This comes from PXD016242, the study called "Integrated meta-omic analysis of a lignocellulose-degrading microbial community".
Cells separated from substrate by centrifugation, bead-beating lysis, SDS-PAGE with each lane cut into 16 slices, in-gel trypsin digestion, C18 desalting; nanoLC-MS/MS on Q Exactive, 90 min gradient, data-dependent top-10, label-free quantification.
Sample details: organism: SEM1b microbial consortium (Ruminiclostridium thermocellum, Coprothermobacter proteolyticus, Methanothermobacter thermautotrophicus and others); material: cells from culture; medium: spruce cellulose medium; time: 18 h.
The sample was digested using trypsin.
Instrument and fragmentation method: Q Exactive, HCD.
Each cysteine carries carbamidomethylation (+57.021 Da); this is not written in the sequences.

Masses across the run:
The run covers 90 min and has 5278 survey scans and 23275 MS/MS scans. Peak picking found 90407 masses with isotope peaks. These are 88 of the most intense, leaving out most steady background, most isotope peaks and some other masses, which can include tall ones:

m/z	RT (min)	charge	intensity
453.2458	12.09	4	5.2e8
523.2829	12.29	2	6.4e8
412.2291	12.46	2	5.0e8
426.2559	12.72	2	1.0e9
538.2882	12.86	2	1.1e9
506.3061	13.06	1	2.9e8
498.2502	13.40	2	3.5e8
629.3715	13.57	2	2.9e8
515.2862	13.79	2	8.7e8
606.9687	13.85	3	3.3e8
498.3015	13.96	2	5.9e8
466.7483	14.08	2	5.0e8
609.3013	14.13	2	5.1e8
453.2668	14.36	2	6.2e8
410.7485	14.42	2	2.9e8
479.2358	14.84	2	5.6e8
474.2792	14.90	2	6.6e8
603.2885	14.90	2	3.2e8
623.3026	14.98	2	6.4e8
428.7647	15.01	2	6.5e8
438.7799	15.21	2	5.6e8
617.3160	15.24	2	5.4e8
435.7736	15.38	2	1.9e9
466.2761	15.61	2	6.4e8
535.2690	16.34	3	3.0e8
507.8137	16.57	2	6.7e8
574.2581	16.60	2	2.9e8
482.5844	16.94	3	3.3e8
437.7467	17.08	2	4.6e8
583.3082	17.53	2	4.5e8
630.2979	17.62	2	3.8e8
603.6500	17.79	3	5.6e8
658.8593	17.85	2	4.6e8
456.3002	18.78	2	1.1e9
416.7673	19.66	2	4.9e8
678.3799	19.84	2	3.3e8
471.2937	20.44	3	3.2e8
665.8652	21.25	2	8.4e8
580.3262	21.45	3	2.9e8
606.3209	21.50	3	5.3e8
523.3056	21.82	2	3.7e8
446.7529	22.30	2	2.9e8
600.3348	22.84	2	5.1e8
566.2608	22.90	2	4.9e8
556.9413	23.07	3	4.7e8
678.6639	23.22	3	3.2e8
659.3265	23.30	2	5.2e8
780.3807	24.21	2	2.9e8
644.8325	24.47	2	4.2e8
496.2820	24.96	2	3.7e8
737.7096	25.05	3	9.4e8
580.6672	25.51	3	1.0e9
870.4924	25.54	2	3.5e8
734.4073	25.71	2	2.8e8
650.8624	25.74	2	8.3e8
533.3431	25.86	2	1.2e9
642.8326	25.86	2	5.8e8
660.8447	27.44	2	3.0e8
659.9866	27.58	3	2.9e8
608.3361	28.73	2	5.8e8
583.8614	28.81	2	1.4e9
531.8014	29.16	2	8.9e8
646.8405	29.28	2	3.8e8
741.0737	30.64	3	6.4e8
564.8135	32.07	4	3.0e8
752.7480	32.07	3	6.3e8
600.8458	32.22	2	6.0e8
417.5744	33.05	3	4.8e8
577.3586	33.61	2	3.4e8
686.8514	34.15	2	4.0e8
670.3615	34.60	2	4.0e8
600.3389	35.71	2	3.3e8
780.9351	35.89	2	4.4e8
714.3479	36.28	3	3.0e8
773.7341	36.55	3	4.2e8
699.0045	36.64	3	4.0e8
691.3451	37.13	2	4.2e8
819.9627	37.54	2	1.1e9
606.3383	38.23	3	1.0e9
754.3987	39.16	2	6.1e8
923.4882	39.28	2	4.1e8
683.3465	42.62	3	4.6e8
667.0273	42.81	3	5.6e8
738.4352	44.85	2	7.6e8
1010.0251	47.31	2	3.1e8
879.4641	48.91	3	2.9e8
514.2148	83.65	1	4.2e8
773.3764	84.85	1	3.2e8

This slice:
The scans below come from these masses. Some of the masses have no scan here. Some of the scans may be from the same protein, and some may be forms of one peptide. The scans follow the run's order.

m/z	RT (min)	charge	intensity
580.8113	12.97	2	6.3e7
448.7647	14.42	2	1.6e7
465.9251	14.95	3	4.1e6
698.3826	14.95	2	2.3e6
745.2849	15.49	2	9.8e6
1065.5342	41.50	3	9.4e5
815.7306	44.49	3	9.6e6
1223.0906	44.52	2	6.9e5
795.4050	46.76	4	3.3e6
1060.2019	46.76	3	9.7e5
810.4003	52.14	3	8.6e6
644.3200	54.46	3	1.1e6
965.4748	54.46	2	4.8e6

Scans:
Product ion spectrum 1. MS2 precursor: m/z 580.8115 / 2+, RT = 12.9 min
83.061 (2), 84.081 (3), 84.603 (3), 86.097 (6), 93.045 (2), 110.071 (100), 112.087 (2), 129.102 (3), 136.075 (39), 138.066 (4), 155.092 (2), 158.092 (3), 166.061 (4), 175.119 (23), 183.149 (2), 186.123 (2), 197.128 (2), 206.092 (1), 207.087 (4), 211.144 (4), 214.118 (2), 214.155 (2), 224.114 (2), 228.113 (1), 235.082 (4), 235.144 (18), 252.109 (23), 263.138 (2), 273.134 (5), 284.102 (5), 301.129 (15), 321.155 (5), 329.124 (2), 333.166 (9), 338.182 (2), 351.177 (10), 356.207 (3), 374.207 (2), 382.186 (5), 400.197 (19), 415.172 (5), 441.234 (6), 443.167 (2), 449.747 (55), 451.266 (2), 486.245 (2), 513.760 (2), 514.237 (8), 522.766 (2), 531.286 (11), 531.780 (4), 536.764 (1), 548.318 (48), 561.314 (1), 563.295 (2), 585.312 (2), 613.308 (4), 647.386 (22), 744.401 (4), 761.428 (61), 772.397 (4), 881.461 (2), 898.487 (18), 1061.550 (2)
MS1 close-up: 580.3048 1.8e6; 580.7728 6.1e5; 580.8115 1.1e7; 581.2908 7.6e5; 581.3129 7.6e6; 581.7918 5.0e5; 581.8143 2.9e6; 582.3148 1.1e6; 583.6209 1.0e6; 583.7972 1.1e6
Interpreted peaks:
175.119  y1
338.182  y2
451.266  y3
548.318  y4
647.386  y5
761.428  y6
898.487  y7
449.747  y7^2
1061.550  y8
263.138  b2
400.197  b3
514.237  b4
613.308  b5
158.092  y1-NH3
321.155  y2-NH3
744.401  y6-NH3
881.461  y7-NH3
441.234  y7-NH3^2
522.766  y8-NH3^2
382.186  b3-H2O
235.144  a2
486.245  a4
585.312  a5
183.149  int. PL-CO
186.123  int. NV-CO
197.128  int. VP
211.144  int. PL
214.118  int. NV
224.114  int. HN-CO
252.109  int. HN
273.134  int. YH-CO
301.129  int. YH
351.177  int. HNV
374.207  int. PLY
415.172  int. YHN
86.097  L/I immonium
110.071  H immonium
112.087  R-NH3 immonium
136.075  Y immonium
Plausible peptides: {"VYHNVPLYR": "99%"}
Source protein: Phenylacetate-coenzyme A ligase (Cthe_0615, A3DD21, Acetivibrio thermocellus)

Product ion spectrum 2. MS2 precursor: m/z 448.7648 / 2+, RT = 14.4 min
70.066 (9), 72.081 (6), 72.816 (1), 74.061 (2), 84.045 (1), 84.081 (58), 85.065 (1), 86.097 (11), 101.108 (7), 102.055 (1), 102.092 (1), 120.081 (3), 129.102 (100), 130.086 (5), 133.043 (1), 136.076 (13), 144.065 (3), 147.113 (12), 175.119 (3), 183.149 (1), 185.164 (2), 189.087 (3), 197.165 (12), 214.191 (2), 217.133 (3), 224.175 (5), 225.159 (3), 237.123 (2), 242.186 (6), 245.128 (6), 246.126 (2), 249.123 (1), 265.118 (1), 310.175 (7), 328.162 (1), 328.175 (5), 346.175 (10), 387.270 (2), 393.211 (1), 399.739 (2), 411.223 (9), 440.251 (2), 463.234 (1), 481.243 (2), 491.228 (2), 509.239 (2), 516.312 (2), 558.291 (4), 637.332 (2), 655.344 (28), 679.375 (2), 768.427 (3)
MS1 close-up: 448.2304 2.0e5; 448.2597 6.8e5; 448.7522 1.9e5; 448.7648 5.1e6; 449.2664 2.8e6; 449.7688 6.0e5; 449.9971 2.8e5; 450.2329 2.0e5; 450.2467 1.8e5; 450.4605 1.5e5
Interpreted peaks:
147.113  y1
310.175  y2
411.223  y3
558.291  y4
655.344  y5
328.175  y5^2
768.427  y6
242.186  b2
129.102  y1-H2O
130.086  y1-NH3
393.211  y3-H2O
637.332  y5-H2O
224.175  b2-H2O
225.159  b2-NH3
101.108  a1
214.191  a2
440.251  parent-NH3^2
328.162  int. PFT-H2O
346.175  int. PFT
509.239  int. PFTY
70.066  P immonium
74.061  T immonium
84.081  K-NH3 immonium
86.097  L/I immonium
120.081  F immonium
136.076  Y immonium
Plausible peptides: {"KLPFTYK": "99%"}
Source protein: Phenylacetate-coenzyme A ligase (Cthe_0615, A3DD21, Acetivibrio thermocellus)

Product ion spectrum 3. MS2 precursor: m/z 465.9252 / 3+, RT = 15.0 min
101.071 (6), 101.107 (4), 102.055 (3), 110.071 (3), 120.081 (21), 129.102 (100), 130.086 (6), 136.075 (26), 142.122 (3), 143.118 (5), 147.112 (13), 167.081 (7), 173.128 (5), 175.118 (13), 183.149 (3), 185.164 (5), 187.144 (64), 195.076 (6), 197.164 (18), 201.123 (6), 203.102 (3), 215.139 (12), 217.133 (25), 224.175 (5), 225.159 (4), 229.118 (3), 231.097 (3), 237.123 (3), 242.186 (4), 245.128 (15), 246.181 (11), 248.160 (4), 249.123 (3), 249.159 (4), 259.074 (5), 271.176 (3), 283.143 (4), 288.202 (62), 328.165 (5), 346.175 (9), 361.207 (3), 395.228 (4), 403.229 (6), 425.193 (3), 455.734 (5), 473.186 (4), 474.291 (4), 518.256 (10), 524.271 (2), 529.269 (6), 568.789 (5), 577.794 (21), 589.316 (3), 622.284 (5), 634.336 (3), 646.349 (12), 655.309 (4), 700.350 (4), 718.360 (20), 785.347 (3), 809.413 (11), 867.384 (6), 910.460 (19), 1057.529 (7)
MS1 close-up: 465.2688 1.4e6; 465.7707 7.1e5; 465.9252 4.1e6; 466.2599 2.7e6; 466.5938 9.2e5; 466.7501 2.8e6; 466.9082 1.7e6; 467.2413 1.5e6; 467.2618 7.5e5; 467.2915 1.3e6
Relative to scan 2, the neutral mass is about 499.24 Da heavier. The peaks in common include that scan's b2. Shifted by that mass, divided by the ion's charge: that scan's y1 to 646.349 (y5 here), y2 to 809.413 (y6 here), y3 to 910.460 (y7 here), y4 to 1057.529 (y8 here), y5^2 to 577.794 (y9^2 here).
Interpreted peaks:
175.118  y1
288.202  y2
403.229  y3
518.256  y4
646.349  y5
809.413  y6
910.460  y7
455.734  y7^2
1057.529  y8
529.269  y8^2
577.794  y9^2
634.336  y10^2
242.186  b2
271.176  y2-NH3
568.789  y9-H2O^2
224.175  b2-H2O
225.159  b2-NH3
101.107  a1
328.165  int. PFT-H2O
346.175  int. PFT
120.081  F immonium
136.075  Y immonium
Plausible peptides: {"KLPFTYKDDLR": "99%"}
Source protein: Phenylacetate-coenzyme A ligase (Cthe_0615, A3DD21, Acetivibrio thermocellus)
Probably mixed in: TIEDIDVK [z=2] - y1 147.112, b2 215.139, y2 246.181, y3 361.207, y4 474.291, y5 589.316, y6 718.360

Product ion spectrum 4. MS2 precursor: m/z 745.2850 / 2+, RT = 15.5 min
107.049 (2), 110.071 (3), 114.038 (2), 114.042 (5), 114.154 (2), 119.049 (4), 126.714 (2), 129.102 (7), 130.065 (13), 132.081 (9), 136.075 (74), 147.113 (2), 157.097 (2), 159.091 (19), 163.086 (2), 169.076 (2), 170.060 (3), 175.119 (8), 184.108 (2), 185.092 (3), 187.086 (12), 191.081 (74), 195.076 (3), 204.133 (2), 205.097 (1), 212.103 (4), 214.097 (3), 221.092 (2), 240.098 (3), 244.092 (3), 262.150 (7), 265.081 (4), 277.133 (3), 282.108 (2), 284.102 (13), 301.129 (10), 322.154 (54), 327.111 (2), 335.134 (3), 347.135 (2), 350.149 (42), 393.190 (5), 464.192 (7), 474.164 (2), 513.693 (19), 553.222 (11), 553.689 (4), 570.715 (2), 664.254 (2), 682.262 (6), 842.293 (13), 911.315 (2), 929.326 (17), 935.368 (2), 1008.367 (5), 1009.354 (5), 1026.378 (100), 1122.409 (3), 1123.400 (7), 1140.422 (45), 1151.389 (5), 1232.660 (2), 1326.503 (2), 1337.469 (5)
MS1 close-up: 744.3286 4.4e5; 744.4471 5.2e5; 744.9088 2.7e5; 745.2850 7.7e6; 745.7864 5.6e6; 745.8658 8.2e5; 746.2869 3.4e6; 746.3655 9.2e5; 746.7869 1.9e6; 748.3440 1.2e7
Interpreted peaks:
175.119  y1
262.150  y2
393.190  y3
553.222  y4
682.262  y5
842.293  y6
929.326  y7
1026.378  y8
513.693  y8^2
1140.422  y9
570.715  y9^2
1326.503  y10
350.149  b2
464.192  b3
664.254  y5-H2O
911.315  y7-H2O
1008.367  y8-H2O
1009.354  y8-NH3
1122.409  y9-H2O
1123.400  y9-NH3
322.154  a2
157.097  int. PS-CO
184.108  int. NP-CO
185.092  int. PS
212.103  int. NP
301.129  int. WN
474.164  int. PSCE
136.075  Y immonium
159.091  W immonium
Plausible peptides: {"YWNPSCECMSR": "99%"}
Source protein: Phenylacetate-coenzyme A ligase (Cthe_0615, A3DD21, Acetivibrio thermocellus)

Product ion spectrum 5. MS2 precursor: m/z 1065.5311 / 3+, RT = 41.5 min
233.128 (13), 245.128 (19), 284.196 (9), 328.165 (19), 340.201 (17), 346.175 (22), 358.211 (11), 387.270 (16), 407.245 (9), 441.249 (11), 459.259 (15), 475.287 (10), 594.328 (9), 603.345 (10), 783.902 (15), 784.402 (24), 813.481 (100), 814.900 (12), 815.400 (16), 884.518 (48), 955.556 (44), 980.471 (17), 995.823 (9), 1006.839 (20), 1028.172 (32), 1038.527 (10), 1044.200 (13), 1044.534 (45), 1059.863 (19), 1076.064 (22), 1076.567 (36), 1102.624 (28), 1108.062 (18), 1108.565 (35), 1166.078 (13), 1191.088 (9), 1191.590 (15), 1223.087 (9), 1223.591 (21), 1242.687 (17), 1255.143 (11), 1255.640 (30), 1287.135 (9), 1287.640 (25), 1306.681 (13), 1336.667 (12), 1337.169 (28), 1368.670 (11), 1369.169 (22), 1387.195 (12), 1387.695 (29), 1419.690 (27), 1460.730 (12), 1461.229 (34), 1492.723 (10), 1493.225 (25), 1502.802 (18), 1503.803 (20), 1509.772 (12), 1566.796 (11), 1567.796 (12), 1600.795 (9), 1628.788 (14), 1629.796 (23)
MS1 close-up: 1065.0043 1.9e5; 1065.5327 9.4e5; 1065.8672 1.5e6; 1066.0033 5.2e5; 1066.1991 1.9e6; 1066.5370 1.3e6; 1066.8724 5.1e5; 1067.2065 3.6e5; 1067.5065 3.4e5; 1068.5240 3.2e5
Interpreted peaks:
387.270  y3
603.345  y5
813.481  y7
407.245  y7^2
884.518  y8
955.556  y9
1102.624  y10
1306.681  y12
1566.796  y14
783.902  y14^2
1108.062  y19^2
1223.087  y21^2
1287.135  y22^2
1368.670  y23^2
1492.723  y25^2
358.211  b3
459.259  b4
980.471  b8
1628.788  b13
814.900  b13^2
1242.687  y12-CH4SO
1502.802  y14-CH4SO
1076.064  y19-CH4SO^2
1191.088  y21-CH4SO^2
1255.143  y22-CH4SO^2
1336.667  y23-CH4SO^2
1460.730  y25-CH4SO^2
340.201  b3-H2O
441.249  b4-H2O
1600.795  a13
1044.200  parent-CH4SO^3
1059.863  parent-NH3^3
245.128  int. PF
328.165  int. PFT-H2O
346.175  int. PFT
784.402  y14^2+i
815.400  b13^2+i
1044.534  parent-CH4SO^3+i
1076.567  y19-CH4SO^2+i
1108.565  y19^2+i
1191.590  y21-CH4SO^2+i
1223.591  y21^2+i
1255.640  y22-CH4SO^2+i
1287.640  y22^2+i
1337.169  y23-CH4SO^2+i
1369.169  y23^2+i
1461.229  y25-CH4SO^2+i
1493.225  y25^2+i
1503.803  y14-CH4SO+i
1567.796  y14+i
1629.796  b13+i
Plausible peptides: {"LPFTYKDDLRDTYPYGM[+15.9949]FAAPLSEIVR": "99%"}
Source protein: Phenylacetate-coenzyme A ligase (Cthe_0615, A3DD21, Acetivibrio thermocellus)

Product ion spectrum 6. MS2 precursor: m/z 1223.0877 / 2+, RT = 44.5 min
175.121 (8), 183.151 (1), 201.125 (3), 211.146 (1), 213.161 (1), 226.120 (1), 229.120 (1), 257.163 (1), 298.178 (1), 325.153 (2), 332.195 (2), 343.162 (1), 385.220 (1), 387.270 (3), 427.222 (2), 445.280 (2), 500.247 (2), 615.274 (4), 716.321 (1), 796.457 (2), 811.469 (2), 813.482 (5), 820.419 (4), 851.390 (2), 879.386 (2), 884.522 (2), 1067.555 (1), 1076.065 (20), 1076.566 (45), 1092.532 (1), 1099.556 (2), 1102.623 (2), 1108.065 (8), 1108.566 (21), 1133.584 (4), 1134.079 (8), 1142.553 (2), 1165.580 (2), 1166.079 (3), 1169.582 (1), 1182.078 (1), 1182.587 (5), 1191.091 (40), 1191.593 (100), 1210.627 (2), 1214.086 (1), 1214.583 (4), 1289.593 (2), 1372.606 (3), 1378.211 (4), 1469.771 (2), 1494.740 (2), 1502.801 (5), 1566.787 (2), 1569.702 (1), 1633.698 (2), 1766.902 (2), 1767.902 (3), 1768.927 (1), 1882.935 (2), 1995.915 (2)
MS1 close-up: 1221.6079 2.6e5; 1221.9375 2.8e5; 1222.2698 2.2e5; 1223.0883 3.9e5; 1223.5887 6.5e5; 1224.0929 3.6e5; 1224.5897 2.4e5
Against scan 5, this peptide measures about 749.41 Da lighter. Recurring here: that scan's y3, y7, y8, y10, y14 and y19^2. Shifted by that mass: scan 5's b13 to 879.386 (b7 here).
Interpreted peaks:
175.121  y1
387.270  y3
813.482  y7
884.522  y8
1102.623  y10
1566.787  y14
1108.065  y19^2
1165.580  y20^2
500.247  b4
615.274  b5
716.321  b6
879.386  b7
257.163  y2-NH3
796.457  y7-NH3
1502.801  y14-CH4SO
1766.902  y16-CH4SO
1076.065  y19-CH4SO^2
1099.556  y19-NH3^2
1133.584  y20-CH4SO^2
851.390  a7
1191.091  parent-CH4SO^2
1214.086  parent-H2O^2
1214.583  parent-NH3^2
1076.566  y19-CH4SO^2+i
1108.566  y19^2+i
1134.079  y20-CH4SO^2+i
1166.079  y20^2+i
1191.593  parent-CH4SO^2+i
1767.902  y16-CH4SO+i
Plausible peptides: {"DDLRDTYPYGM[+15.9949]FAAPLSEIVR": "90%"}
Source protein: Phenylacetate-coenzyme A ligase (Cthe_0615, A3DD21, Acetivibrio thermocellus)

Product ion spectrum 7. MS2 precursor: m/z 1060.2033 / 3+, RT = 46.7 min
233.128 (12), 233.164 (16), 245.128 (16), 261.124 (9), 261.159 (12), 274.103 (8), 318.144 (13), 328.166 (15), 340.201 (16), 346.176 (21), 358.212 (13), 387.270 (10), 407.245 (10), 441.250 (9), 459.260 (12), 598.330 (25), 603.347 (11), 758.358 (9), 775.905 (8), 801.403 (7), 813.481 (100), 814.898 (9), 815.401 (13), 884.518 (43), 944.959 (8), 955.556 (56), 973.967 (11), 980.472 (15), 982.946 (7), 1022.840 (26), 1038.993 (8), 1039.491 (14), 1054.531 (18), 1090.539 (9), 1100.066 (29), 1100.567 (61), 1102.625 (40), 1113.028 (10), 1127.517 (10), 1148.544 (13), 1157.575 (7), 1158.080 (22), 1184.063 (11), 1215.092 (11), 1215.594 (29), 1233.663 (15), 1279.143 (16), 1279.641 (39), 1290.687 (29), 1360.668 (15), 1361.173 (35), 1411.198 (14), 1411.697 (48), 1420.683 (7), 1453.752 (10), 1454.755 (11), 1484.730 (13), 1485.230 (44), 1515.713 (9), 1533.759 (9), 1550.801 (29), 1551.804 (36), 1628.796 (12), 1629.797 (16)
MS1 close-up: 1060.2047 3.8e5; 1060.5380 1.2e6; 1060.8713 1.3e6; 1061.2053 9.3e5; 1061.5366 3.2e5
Against scan 5, the neutral mass is about 15.98 Da lighter. Shared peaks include scan 5's b13^2, y3, y5, y7, y7^2, y8, y9 and y10. Shifted by that mass, divided by the ion's charge: scan 5's y12 to 1290.687, y14 to 1550.801, y14^2 to 775.905, y19^2 to 1100.066, y21^2 to 1215.092.
Interpreted peaks:
387.270  y3
603.347  y5
813.481  y7
407.245  y7^2
884.518  y8
955.556  y9
1102.625  y10
1233.663  y11
1290.687  y12
1453.752  y13
1550.801  y14
775.905  y14^2
1100.066  y19^2
1157.575  y20^2
1215.092  y21^2
1279.143  y22^2
1360.668  y23^2
1411.198  y24^2
1484.730  y25^2
358.212  b3
459.260  b4
980.472  b8
1628.796  b13
814.898  b13^2
944.959  b15^2
1038.993  b17^2
340.201  b3-H2O
441.250  b4-H2O
1054.531  parent-NH3^3
233.128  int. YP-CO
245.128  int. PF
261.124  int. YP
318.144  int. PYG
328.166  int. PFT-H2O
346.176  int. PFT
815.401  b13^2+i
1039.491  b17^2+i
1100.567  y19^2+i
1215.594  y21^2+i
1279.641  y22^2+i
1361.173  y23^2+i
1454.755  y13+i
1485.230  y25^2+i
1551.804  y14+i
1629.797  b13+i
Plausible peptides: {"LPFTYKDDLRDTYPYGMFAAPLSEIVR": "99%"}
Source protein: Phenylacetate-coenzyme A ligase (Cthe_0615, A3DD21, Acetivibrio thermocellus)

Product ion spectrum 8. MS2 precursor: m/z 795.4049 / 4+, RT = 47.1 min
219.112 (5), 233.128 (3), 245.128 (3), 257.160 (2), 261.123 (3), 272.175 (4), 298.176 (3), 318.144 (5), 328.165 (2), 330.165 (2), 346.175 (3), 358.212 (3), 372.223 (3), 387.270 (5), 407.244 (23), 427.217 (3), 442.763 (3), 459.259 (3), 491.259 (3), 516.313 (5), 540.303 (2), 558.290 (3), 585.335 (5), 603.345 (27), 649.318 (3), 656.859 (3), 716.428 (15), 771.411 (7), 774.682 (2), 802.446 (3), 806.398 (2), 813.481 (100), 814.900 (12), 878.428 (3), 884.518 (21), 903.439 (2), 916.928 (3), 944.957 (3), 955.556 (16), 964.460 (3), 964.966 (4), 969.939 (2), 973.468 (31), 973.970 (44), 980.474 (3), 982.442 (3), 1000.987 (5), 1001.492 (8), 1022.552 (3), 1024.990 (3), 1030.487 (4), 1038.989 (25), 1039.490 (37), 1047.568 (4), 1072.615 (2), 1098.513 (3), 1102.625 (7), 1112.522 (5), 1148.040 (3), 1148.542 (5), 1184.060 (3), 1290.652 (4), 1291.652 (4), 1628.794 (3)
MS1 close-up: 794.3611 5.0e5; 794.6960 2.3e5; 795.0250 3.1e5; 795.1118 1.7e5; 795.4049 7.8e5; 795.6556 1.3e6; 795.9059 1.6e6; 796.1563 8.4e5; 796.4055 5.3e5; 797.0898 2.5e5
Same neutral mass as scan 7, in a different charge state and at about the same time. The peaks in common include scan 7's b17^2, y3, y5, y7, y7^2, y8, y9 and y10.
Interpreted peaks:
387.270  y3
516.313  y4
603.345  y5
716.428  y6
813.481  y7
407.244  y7^2
884.518  y8
442.763  y8^2
955.556  y9
1102.625  y10
358.212  b3
459.259  b4
980.474  b8
1628.794  b13
814.900  b13^2
944.957  b15^2
973.468  b16^2
649.318  b16^3
1038.989  b17^2
1112.522  b18^2
1148.040  b19^2
257.160  y2-NH3
585.335  y5-H2O
964.460  b16-H2O^2
219.112  int. FA
233.128  int. YP-CO
245.128  int. PF
261.123  int. YP
298.176  int. PLS
318.144  int. PYG
328.165  int. PFT-H2O
330.165  int. LSE
346.175  int. PFT
427.217  int. PLSE
540.303  int. PLSEI
964.966  b16-H2O^2+i
973.970  b16^2+i
1039.490  b17^2+i
1148.542  b19^2+i
Plausible peptides: {"LPFTYKDDLRDTYPYGMFAAPLSEIVR": "99%"}
Source protein: Phenylacetate-coenzyme A ligase (Cthe_0615, A3DD21, Acetivibrio thermocellus)

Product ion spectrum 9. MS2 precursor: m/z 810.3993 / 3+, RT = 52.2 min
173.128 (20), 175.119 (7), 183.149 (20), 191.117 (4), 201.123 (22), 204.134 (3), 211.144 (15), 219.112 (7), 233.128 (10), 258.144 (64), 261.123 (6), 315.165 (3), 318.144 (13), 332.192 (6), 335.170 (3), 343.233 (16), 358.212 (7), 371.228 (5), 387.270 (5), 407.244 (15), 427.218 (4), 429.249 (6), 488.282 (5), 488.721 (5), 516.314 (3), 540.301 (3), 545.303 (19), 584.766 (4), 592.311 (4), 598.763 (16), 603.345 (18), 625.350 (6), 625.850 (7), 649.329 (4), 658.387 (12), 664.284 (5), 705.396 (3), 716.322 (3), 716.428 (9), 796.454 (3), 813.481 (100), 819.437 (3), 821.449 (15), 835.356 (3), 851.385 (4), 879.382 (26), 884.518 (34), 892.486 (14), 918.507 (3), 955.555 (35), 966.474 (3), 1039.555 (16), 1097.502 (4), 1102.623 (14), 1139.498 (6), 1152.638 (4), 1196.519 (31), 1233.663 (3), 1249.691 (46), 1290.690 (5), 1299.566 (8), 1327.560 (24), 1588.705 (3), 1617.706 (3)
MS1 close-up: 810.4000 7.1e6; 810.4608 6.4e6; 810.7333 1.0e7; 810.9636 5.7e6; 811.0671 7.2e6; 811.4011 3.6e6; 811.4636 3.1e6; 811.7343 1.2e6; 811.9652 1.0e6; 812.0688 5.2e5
Against scan 6, this peptide measures about 15.98 Da lighter. Shared peaks include scan 6's b6, b7, y1, y3, y7, y8 and y10.
Interpreted peaks:
175.119  y1
387.270  y3
516.314  y4
603.345  y5
716.428  y6
813.481  y7
407.244  y7^2
884.518  y8
955.555  y9
1102.623  y10
1233.663  y11
1290.690  y12
716.322  b6
879.382  b7
488.721  b8^2
1139.498  b9
1196.519  b10
598.763  b10^2
1327.560  b11
664.284  b11^2
796.454  y7-NH3
851.385  a7
1299.566  a11
183.149  int. PL-CO
191.117  int. FA-CO
211.144  int. PL
219.112  int. FA
233.128  int. YP-CO
261.123  int. YP
318.144  int. PYG
427.218  int. PLSE
540.301  int. PLSEI
Plausible peptides: {"DDLRDTYPYGMFAAPLSEIVR": "99%"}
Source protein: Phenylacetate-coenzyme A ligase (Cthe_0615, A3DD21, Acetivibrio thermocellus)
Probably mixed in: SLGLPLFAYLGGVQGK [z=2] - b2 201.123, y2 204.134, b3 258.144, y3 332.192, b4 371.228, y5 488.282, y6 545.303, y7 658.387, y8 821.449, y9 892.486, y10 1039.555, y11 1152.638, y12 1249.691

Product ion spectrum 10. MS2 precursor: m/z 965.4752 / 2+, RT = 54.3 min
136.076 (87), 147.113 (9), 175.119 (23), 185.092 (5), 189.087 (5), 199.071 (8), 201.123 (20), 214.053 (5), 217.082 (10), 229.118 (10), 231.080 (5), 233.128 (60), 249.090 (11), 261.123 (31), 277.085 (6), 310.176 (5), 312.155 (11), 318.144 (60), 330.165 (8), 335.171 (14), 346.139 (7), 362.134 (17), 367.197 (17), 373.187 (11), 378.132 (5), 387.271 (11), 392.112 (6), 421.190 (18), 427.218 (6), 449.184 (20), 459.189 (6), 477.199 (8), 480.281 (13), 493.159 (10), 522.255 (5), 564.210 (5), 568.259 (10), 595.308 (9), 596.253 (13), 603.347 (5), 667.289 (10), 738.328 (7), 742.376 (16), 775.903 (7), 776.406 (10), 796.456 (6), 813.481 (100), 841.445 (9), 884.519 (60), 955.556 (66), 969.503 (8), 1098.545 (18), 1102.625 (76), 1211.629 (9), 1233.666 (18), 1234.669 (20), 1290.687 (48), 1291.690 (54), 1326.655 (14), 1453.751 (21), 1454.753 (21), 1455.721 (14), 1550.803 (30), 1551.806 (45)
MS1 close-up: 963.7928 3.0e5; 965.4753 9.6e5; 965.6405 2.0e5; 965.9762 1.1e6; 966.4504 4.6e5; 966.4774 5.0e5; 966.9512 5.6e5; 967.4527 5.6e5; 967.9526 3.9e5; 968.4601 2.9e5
Against scan 9, the neutral mass is about 499.24 Da lighter. Shared peaks include that scan's y3, y5, y7, y8, y9, y10, y11 and y12. Shifted by that mass: that scan's b6 to 217.082 (b2 here).
Interpreted peaks:
175.119  y1
387.271  y3
603.347  y5
813.481  y7
884.519  y8
955.556  y9
1102.625  y10
1233.666  y11
1290.687  y12
1453.751  y13
1550.803  y14
775.903  y14^2
217.082  b2
477.199  b4
796.456  y7-NH3
199.071  b2-H2O
362.134  b3-H2O
459.189  b4-H2O
189.087  a2
201.123  int. LS
233.128  int. YP-CO
261.123  int. YP
312.155  int. LSE-H2O
318.144  int. PYG
330.165  int. LSE
421.190  int. MFAA
427.218  int. PLSE
449.184  int. PYGM
596.253  int. PYGMF
667.289  int. PYGMFA
136.076  Y immonium
776.406  y14^2+i
1234.669  y11+i
1291.690  y12+i
1454.753  y13+i
1551.806  y14+i
Plausible peptides: {"DTYPYGMFAAPLSEIVR": "99%"}
Source protein: Phenylacetate-coenzyme A ligase (Cthe_0615, A3DD21, Acetivibrio thermocellus)

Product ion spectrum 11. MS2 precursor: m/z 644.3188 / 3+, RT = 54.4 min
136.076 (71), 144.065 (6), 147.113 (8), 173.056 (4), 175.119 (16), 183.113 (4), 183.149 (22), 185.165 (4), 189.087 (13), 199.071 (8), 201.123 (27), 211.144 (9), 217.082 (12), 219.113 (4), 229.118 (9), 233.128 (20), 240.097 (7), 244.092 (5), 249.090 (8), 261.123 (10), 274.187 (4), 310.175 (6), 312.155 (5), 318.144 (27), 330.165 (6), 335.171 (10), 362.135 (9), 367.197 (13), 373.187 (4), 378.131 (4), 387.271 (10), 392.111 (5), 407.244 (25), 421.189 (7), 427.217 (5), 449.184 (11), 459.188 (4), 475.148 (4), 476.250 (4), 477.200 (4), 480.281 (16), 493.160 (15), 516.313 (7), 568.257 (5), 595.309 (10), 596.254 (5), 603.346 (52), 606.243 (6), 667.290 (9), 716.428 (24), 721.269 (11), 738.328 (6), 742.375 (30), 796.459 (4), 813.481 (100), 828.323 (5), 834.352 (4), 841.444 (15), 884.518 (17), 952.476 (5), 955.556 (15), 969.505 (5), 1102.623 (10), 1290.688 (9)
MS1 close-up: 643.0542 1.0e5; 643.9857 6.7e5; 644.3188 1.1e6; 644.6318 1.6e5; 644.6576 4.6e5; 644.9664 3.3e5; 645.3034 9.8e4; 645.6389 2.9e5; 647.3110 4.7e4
Interpreted peaks:
175.119  y1
274.187  y2
387.271  y3
516.313  y4
603.346  y5
716.428  y6
813.481  y7
407.244  y7^2
884.518  y8
955.556  y9
1102.623  y10
1290.688  y12
217.082  b2
477.200  b4
828.323  b7
796.459  y7-NH3
199.071  b2-H2O
362.135  b3-H2O
459.188  b4-H2O
189.087  a2
183.113  int. LS-H2O
183.149  int. PL-CO
201.123  int. LS
211.144  int. PL
219.113  int. FA
233.128  int. YP-CO
261.123  int. YP
312.155  int. LSE-H2O
318.144  int. PYG
330.165  int. LSE
421.189  int. MFAA
427.217  int. PLSE
449.184  int. PYGM
596.254  int. PYGMF
667.290  int. PYGMFA
136.076  Y immonium
Plausible peptides: {"DTYPYGMFAAPLSEIVR with an M+1 precursor": "99%"}
Source protein: Phenylacetate-coenzyme A ligase (Cthe_0615, A3DD21, Acetivibrio thermocellus)

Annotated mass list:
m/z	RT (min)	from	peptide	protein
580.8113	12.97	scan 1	VYHNVPLYR	Phenylacetate-coenzyme A ligase (A3DD21)
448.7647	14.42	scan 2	KLPFTYK	Phenylacetate-coenzyme A ligase (A3DD21)
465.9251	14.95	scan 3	KLPFTYKDDLR	Phenylacetate-coenzyme A ligase (A3DD21)
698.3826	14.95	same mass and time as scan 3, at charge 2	KLPFTYKDDLR	Phenylacetate-coenzyme A ligase (A3DD21)
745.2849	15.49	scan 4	YWNPSCECMSR	Phenylacetate-coenzyme A ligase (A3DD21)
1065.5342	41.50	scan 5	LPFTYKDDLRDTYPYGM[+15.9949]FAAPLSEIVR	Phenylacetate-coenzyme A ligase (A3DD21)
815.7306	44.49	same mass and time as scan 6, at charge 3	DDLRDTYPYGM[+15.9949]FAAPLSEIVR	Phenylacetate-coenzyme A ligase (A3DD21)
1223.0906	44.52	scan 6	DDLRDTYPYGM[+15.9949]FAAPLSEIVR	Phenylacetate-coenzyme A ligase (A3DD21)
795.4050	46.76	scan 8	LPFTYKDDLRDTYPYGMFAAPLSEIVR	Phenylacetate-coenzyme A ligase (A3DD21)
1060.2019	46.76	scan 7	LPFTYKDDLRDTYPYGMFAAPLSEIVR	Phenylacetate-coenzyme A ligase (A3DD21)
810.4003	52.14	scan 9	DDLRDTYPYGMFAAPLSEIVR	Phenylacetate-coenzyme A ligase (A3DD21)
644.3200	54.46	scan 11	DTYPYGMFAAPLSEIVR with an M+1 precursor	Phenylacetate-coenzyme A ligase (A3DD21)
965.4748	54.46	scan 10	DTYPYGMFAAPLSEIVR	Phenylacetate-coenzyme A ligase (A3DD21)

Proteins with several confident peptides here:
- Scans 1, 2, 3, 4, 5, 6, 7, 8, 9, 10 and 11: 7 peptides of Phenylacetate-coenzyme A ligase (Cthe_0615, A3DD21, Acetivibrio thermocellus). These scans cover residues 3-13, 31-39 and 60-87 of its 433 residues.